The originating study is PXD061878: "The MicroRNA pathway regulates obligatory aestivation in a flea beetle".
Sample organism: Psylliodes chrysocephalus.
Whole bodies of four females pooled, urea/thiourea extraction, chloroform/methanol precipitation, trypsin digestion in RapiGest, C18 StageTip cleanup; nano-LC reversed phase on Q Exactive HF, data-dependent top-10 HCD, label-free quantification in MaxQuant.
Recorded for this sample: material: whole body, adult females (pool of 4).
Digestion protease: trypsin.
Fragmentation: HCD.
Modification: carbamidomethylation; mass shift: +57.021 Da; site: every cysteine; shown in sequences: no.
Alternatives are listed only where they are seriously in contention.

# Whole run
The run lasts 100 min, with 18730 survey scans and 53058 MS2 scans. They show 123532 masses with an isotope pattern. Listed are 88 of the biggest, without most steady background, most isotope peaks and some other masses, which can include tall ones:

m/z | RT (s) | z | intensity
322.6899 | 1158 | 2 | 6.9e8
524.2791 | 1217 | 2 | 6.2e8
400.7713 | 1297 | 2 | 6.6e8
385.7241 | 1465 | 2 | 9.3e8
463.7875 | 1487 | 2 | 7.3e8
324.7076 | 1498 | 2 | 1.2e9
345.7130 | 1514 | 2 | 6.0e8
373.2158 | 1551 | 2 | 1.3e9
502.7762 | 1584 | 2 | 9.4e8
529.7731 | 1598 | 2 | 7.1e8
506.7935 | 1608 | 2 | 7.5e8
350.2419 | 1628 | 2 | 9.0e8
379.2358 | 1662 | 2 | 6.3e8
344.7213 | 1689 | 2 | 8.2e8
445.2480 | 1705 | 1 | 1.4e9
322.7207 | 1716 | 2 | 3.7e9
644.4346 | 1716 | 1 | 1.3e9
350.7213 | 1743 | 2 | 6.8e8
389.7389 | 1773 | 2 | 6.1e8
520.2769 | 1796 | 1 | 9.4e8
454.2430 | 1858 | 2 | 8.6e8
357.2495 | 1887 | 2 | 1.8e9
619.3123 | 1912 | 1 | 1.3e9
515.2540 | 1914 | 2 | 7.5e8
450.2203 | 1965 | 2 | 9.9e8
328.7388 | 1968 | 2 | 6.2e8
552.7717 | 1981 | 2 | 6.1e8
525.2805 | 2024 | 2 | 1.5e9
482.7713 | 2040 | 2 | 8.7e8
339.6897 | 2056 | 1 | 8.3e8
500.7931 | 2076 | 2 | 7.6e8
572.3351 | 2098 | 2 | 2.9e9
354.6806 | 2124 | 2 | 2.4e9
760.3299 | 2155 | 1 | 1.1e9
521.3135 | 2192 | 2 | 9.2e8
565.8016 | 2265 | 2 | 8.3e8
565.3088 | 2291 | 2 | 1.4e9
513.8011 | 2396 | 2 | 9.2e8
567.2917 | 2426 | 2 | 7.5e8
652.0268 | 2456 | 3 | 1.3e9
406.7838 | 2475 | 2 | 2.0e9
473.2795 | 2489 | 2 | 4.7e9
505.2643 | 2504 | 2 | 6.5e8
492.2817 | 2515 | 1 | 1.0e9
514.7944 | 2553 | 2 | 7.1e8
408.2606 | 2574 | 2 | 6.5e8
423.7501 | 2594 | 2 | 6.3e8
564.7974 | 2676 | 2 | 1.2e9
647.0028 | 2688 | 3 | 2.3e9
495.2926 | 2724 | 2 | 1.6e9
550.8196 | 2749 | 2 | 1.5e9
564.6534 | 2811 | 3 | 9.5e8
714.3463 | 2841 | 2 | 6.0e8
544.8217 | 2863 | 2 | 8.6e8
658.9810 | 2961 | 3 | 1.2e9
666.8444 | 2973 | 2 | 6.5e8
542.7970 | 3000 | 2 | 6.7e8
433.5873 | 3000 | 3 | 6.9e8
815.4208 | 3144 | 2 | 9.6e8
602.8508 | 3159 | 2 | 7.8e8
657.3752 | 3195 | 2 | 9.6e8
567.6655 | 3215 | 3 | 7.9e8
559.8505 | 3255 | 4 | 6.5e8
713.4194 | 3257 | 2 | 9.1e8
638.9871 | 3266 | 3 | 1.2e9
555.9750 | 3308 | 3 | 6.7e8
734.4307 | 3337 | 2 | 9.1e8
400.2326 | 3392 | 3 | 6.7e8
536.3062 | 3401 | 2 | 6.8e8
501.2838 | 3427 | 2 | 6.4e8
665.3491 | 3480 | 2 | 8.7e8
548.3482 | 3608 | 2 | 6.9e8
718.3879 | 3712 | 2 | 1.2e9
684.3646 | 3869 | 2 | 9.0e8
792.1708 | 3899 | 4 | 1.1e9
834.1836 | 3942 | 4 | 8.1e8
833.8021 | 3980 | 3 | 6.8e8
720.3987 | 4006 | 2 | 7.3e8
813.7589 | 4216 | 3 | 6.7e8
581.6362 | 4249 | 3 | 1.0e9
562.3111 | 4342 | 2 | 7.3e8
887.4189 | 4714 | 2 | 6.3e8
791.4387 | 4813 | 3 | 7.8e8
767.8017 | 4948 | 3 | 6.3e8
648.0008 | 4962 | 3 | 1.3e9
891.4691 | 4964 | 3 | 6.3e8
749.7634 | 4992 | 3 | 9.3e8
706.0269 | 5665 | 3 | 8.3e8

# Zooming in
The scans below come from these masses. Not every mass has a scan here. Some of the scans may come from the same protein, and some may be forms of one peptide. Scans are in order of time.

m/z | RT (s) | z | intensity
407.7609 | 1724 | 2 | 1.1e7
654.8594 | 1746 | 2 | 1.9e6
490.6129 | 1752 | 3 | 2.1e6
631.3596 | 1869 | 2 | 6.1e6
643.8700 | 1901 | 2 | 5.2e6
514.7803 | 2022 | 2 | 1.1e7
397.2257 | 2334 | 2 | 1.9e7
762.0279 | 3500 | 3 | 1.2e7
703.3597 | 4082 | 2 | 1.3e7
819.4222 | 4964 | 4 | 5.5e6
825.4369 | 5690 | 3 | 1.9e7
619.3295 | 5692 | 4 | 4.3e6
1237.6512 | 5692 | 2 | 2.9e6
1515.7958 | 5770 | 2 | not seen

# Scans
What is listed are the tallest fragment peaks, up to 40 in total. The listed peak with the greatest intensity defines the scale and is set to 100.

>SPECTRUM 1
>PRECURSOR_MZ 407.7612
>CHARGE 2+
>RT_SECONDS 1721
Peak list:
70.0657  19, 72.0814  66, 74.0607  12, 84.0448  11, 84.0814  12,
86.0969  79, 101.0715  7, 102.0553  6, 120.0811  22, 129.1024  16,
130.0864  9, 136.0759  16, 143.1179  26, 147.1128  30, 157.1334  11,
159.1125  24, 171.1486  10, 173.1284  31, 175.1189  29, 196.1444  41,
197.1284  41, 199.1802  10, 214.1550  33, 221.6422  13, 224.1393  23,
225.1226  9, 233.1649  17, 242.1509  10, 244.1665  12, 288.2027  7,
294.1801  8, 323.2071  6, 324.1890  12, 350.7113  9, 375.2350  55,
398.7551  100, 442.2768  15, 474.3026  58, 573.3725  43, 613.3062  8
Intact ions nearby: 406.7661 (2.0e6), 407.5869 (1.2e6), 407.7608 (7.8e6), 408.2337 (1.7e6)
Candidate: QLVVSIR
Match confidence: 0.99
Competing matches: nothing close
Interpreted peaks: 72.08 -> imm(V), 84.04 -> imm(Q-17), 86.10 -> imm(L/I), 101.07 -> a1, 175.12 -> y1, 214.16 -> a2, 224.14 -> b2-18, 225.12 -> b2-17, 242.15 -> b2, 288.20 -> y2, 323.21 -> b3-18, 324.19 -> b3-17, 375.24 -> y3, 398.76 -> prec-18^2+, 474.30 -> y4, 573.37 -> y5

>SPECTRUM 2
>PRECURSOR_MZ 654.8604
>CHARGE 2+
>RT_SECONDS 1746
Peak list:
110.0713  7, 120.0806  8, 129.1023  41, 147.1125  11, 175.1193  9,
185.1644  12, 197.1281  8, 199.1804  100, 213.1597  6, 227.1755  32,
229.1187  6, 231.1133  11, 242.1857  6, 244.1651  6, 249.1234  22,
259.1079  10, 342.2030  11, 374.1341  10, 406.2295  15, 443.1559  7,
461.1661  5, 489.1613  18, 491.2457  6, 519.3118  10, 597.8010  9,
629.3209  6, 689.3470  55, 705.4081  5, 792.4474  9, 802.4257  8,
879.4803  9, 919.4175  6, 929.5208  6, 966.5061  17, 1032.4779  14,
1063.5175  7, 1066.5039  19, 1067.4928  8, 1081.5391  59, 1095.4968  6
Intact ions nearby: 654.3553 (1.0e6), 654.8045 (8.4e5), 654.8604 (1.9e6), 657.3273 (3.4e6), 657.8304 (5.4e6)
Candidate: LIDSSSSVISATK picked at isotope +1
Match confidence: 0.99
Competing matches: nothing close
Interpreted peaks: 129.10 -> y1-18, 147.11 -> y1, 185.16 -> internal-VI-28, 199.18 -> a2, 213.16 -> internal-VI, 227.18 -> b2, 229.12 -> internal-ID, 342.20 -> b3, 406.23 -> y4, 519.31 -> y5, 705.41 -> y7, 792.45 -> y8, 879.48 -> y9, 966.51 -> y10, 1063.52 -> y11-18, 1081.54 -> y11

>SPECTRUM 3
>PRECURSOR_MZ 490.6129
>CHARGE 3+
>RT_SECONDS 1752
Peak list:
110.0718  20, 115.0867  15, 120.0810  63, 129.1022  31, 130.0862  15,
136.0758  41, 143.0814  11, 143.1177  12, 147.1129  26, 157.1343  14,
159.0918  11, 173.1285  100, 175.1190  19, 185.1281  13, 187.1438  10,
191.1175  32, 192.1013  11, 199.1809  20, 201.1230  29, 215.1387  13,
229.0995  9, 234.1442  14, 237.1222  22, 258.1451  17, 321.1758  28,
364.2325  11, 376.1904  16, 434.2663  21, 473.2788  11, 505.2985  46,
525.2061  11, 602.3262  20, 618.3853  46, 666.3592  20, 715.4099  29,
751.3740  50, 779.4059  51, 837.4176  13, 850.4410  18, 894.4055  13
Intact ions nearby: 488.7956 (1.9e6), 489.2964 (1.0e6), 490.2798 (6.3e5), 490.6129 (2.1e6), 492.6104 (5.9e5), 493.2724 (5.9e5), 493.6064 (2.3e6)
Candidate: IIHSGQDVLALSSK picked at isotope +2
Match confidence: 0.99
Competing matches: nothing close
Interpreted peaks: 110.07 -> imm(H), 129.10 -> y1-18, 130.09 -> y1-17, 147.11 -> y1, 199.18 -> a2, 234.14 -> y2, 321.18 -> y3, 364.23 -> b3, 376.19 -> b7^2+, 434.27 -> y4, 505.30 -> y5, 618.39 -> y6, 751.37 -> b7, 850.44 -> b8

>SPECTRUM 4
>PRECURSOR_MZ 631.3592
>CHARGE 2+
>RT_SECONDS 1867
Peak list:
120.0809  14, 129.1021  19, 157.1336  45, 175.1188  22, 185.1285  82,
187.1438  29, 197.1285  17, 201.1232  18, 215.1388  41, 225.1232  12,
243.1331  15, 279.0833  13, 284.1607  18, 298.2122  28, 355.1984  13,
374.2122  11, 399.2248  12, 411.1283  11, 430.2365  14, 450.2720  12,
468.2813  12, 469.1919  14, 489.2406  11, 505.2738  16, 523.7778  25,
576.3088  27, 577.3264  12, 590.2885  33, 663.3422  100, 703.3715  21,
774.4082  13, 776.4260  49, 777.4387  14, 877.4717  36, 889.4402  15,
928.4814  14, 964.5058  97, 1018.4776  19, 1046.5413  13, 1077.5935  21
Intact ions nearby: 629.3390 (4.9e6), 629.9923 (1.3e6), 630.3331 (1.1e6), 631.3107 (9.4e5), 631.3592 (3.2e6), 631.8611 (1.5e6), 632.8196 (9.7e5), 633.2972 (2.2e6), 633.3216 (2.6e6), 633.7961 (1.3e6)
Candidate: ALISTISATQTR
Match confidence: 0.99
Competing matches: nothing close
Interpreted peaks: 157.13 -> a2, 175.12 -> y1, 185.13 -> b2, 187.14 -> internal-TI-28, 197.13 -> internal-TI-18, 201.12 -> internal-IS, 215.14 -> internal-TI, 298.21 -> b3, 430.24 -> y8-18^2+, 468.28 -> b5-18, 505.27 -> y4, 576.31 -> y5, 663.34 -> y6, 776.43 -> y7, 877.47 -> y8, 964.51 -> y9, 1077.59 -> y10

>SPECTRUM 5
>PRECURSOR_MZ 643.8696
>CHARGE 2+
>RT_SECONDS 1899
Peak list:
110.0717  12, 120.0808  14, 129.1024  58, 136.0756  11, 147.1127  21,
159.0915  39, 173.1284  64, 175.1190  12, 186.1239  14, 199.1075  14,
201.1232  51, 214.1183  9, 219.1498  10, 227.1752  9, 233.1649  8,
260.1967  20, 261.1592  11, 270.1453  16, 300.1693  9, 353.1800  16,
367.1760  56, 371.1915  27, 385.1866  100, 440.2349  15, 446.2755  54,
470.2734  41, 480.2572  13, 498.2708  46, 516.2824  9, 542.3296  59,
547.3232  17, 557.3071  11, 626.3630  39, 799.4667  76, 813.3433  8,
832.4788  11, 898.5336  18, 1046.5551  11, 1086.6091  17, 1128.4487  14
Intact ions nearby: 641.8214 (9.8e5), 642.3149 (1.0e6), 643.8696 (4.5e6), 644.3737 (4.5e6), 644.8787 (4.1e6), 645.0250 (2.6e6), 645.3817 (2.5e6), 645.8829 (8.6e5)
Candidate: SLSTVGVTPGLQK
Match confidence: 0.90
Competing matches: nothing close
Interpreted peaks: 129.10 -> y1-18, 147.11 -> y1, 173.13 -> a2, 201.12 -> b2, 270.15 -> b3-18, 371.19 -> b4-18, 542.33 -> y5, 799.47 -> y8, 898.53 -> y9, 1086.61 -> y11

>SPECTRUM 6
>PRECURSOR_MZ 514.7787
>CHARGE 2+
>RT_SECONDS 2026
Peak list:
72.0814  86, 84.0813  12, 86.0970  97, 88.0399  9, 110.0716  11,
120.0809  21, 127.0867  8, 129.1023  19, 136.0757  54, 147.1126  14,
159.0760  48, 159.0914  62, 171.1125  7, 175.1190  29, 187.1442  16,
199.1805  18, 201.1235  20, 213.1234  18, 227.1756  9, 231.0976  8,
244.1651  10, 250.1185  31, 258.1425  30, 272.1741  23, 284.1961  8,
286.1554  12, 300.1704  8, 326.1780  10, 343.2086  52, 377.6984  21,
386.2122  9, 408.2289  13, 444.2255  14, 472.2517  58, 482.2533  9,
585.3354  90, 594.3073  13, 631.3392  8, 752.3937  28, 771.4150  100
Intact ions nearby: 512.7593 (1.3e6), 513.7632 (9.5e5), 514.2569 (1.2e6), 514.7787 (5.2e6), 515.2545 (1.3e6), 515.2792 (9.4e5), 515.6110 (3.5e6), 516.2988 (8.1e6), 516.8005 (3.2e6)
Candidate: TGVWLEPAR
Match confidence: 0.99
Competing matches: nothing close
Interpreted peaks: 72.08 -> imm(V), 86.10 -> imm(L/I), 159.08 -> b2, 159.09 -> imm(W), 175.12 -> y1, 258.14 -> b3, 272.17 -> internal-WL-28, 286.16 -> internal-VW, 300.17 -> internal-WL, 343.21 -> y3, 377.70 -> y6-17^2+, 386.21 -> y6^2+, 444.23 -> b4, 472.25 -> y4, 585.34 -> y5, 771.42 -> y6

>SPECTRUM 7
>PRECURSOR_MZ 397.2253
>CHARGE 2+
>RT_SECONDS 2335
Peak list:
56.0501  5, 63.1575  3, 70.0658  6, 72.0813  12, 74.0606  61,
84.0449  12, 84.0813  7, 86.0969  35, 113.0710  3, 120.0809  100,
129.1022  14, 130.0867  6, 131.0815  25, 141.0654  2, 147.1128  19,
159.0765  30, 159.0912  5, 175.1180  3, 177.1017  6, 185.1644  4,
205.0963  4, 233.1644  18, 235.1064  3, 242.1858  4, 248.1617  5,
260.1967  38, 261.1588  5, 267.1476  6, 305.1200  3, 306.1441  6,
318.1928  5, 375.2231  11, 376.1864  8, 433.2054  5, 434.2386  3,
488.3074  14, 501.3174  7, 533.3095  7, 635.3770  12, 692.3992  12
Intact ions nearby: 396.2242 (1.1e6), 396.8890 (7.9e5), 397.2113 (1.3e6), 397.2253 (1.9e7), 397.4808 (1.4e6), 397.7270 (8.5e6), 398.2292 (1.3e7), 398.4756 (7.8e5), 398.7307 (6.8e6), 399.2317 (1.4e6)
Candidate: TGFLDLK
Match confidence: 0.99
Competing matches: nothing close
Interpreted peaks: 74.06 -> a1, 84.08 -> imm(K-17), 86.10 -> imm(L/I), 120.08 -> imm(F), 129.10 -> y1-18, 130.09 -> y1-17, 131.08 -> a2, 141.07 -> b2-18, 147.11 -> y1, 159.08 -> b2, 177.10 -> internal-GF-28, 205.10 -> internal-GF, 233.16 -> internal-FL-28, 242.19 -> y2-18, 260.20 -> y2, 261.16 -> internal-FL, 306.14 -> b3, 318.19 -> y5^2+, 375.22 -> y3, 376.19 -> internal-FLD, 433.21 -> internal-GFLD, 488.31 -> y4, 635.38 -> y5, 692.40 -> y6

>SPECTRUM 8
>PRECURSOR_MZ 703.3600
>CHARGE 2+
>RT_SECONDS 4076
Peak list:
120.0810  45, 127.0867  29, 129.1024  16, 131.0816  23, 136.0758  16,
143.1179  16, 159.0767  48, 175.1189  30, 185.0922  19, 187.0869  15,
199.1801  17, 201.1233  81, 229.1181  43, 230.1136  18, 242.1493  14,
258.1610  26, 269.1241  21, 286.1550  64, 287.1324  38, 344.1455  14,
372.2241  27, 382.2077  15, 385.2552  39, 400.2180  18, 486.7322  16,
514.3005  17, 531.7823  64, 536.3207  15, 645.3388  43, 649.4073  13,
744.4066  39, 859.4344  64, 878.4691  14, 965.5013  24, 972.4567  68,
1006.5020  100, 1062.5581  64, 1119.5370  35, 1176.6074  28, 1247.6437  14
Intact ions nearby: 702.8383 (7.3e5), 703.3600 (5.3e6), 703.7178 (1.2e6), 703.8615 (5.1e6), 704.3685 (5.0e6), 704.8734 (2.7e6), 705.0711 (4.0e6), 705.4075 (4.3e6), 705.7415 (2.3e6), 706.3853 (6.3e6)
Candidate: SAAGLFDVMEPLR
Match confidence: 0.99
Competing matches: nothing close
Interpreted peaks: 120.08 -> imm(F), 131.08 -> a2, 159.08 -> b2, 175.12 -> y1, 230.11 -> b3, 242.15 -> internal-AGL, 269.12 -> b4-18, 287.13 -> b4, 372.22 -> a5, 382.21 -> b5-18, 385.26 -> y3, 400.22 -> b5, 514.30 -> y4, 645.34 -> y5, 744.41 -> y6, 859.43 -> y7, 1006.50 -> y8, 1176.61 -> y10, 1247.64 -> y11

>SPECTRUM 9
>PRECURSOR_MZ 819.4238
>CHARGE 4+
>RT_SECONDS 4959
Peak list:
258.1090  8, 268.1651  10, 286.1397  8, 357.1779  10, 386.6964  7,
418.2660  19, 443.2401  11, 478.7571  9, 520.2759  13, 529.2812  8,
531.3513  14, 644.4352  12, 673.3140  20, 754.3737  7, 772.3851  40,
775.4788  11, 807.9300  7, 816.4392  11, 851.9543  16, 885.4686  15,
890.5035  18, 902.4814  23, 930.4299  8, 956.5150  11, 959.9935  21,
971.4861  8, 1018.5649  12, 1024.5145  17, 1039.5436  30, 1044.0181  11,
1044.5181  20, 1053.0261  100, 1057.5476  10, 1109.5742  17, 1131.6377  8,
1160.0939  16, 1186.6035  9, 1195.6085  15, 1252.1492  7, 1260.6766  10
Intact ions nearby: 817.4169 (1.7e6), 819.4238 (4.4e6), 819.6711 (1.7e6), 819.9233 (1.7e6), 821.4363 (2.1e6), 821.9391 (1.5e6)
Candidate: VGEASTQVLATIGEDTAENKELQDMLLSLAK
Match confidence: 0.99
Competing matches: nothing close
Interpreted peaks: 258.11 -> internal-GEA, 286.14 -> b3, 357.18 -> b4, 418.27 -> y4, 531.35 -> y5, 644.44 -> y6, 673.31 -> b7, 754.37 -> b8-18, 772.39 -> b8, 775.48 -> y7, 807.93 -> y14-17^2+, 816.44 -> y14^2+, 851.95 -> y15^2+, 885.47 -> b9, 890.50 -> y8, 902.48 -> y16^2+, 956.52 -> b10, 959.99 -> y17^2+, 1018.56 -> y9, 1024.51 -> y18^2+, 1039.54 -> b11-18, 1044.02 -> y19-18^2+, 1044.52 -> y19-17^2+, 1053.03 -> y19^2+, 1057.55 -> b11, 1109.57 -> y20^2+, 1131.64 -> y10, 1160.09 -> y21^2+, 1186.60 -> y22-18^2+, 1195.61 -> y22^2+, 1252.15 -> y23^2+, 1260.68 -> y11

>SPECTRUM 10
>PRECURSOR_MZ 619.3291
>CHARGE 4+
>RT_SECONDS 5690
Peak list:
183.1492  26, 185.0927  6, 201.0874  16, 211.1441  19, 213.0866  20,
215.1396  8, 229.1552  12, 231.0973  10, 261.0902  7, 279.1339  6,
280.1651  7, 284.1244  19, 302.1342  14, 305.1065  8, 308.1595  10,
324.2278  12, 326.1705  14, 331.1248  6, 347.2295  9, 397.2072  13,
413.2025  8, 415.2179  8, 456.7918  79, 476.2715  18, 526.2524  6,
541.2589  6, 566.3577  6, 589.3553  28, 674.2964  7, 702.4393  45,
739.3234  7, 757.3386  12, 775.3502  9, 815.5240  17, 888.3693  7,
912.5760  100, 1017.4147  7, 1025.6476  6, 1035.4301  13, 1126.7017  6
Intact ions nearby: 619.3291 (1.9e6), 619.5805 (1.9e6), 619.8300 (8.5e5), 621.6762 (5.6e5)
Candidate: ETLSQDTMELAETIPLLIESIK
Match confidence: 0.99
Competing matches: nothing close
Interpreted peaks: 183.15 -> internal-IP-28, 201.09 -> internal-AE, 211.14 -> internal-IP, 213.09 -> b2-18, 215.14 -> internal-TL, 231.10 -> b2, 261.09 -> internal-ME, 284.12 -> internal-AET-18, 302.13 -> internal-AET, 324.23 -> internal-IPL, 326.17 -> b3-18, 331.12 -> internal-SQD, 347.23 -> y3, 413.20 -> b4-18, 415.22 -> internal-LAET, 456.79 -> y8^2+, 476.27 -> y4, 541.26 -> b5-18, 566.36 -> internal-PLLIE, 589.36 -> y5, 674.30 -> b6, 702.44 -> y6, 757.34 -> b7-18, 775.35 -> b7, 815.52 -> y7, 888.37 -> b8-18, 912.58 -> y8, 1017.41 -> b9-18, 1035.43 -> b9, 1126.70 -> y10

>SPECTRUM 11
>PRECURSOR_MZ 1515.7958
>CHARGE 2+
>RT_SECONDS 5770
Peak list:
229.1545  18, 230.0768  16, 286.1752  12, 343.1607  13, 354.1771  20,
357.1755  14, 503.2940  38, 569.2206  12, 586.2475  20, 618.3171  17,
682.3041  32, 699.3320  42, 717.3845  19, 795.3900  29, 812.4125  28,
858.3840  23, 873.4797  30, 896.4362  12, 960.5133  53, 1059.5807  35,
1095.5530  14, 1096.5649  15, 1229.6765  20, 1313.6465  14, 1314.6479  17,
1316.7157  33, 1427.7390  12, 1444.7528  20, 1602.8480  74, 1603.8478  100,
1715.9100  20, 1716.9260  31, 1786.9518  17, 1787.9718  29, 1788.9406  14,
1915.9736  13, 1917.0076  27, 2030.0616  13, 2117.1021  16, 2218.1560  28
Candidate: DNLQDLITSLEAISAQSGIVSGVVDNLTR picked at isotope +2
Match confidence: 0.75
Competing matches: DNLQDLITSLEAISAQ(deam)SGIVSGVVDNLTR picked at isotope +1 - 0.20
The extra dalton could be deamidation or an isotope peak.
Interpreted peaks (first sequence): 230.08 -> b2, 343.16 -> b3, 357.18 -> internal-LQD, 503.29 -> y4, 569.22 -> b5-17, 586.25 -> b5, 618.32 -> y5, 682.30 -> b6-17, 699.33 -> b6, 717.38 -> y6, 795.39 -> b7-17, 812.41 -> b7, 873.48 -> y8, 896.44 -> b8-17, 960.51 -> y9, 1059.58 -> y10, 1095.55 -> b10-18, 1096.56 -> b10-17, 1229.68 -> y12, 1313.65 -> b12, 1314.65 -> b12 M+1, 1316.72 -> y13, 1427.74 -> y14-17, 1444.75 -> y14, 1602.85 -> y16, 1603.85 -> y16 M+1, 1715.91 -> y17, 1716.93 -> y17 M+1, 1786.95 -> y18, 1915.97 -> y19

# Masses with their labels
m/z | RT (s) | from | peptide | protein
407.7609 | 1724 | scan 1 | QLVVSIR | Talin-2 (A0A9P0D632)
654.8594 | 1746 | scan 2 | LIDSSSSVISATK picked at isotope +1 | Talin-2 (A0A9P0D632)
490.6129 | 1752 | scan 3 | IIHSGQDVLALSSK picked at isotope +2 | Talin-2 (A0A9P0D632)
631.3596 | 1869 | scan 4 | ALISTISATQTR | Talin-2 (A0A9P0D632)
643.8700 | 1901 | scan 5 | SLSTVGVTPGLQK | Talin-2 (A0A9P0D632)
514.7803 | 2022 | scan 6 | TGVWLEPAR | Talin-2 (A0A9P0D632)
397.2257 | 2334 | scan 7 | TGFLDLK | Talin-2 (A0A9P0D632)
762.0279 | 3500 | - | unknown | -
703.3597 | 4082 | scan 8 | SAAGLFDVMEPLR | Talin-2 (A0A9P0D632)
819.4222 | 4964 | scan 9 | VGEASTQVLATIGEDTAENKELQDMLLSLAK | Talin-2 (A0A9P0D632)
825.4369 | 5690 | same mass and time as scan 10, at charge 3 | ETLSQDTMELAETIPLLIESIK | Talin-2 (A0A9P0D632)
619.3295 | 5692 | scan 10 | ETLSQDTMELAETIPLLIESIK | Talin-2 (A0A9P0D632)
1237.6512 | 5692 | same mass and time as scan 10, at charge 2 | ETLSQDTMELAETIPLLIESIK | Talin-2 (A0A9P0D632)
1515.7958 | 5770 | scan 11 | DNLQDLITSLEAISAQSGIVSGVVDNLTR picked at isotope +2 (uncertain) | Talin-2 (A0A9P0D632)

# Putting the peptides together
- Scans 1, 2, 3, 4, 5, 6, 7, 8, 9, 10 and 11: 11 peptides of Talin-2 (PSYICH_LOCUS14856, A0A9P0D632). These scans cover residues 58-66, 263-269, 513-524, 662-692, 969-990, 1170-1183, 1191-1203, 1621-1633, 1661-1667, 1720-1732 and 1819-1847 of its 2836 residues.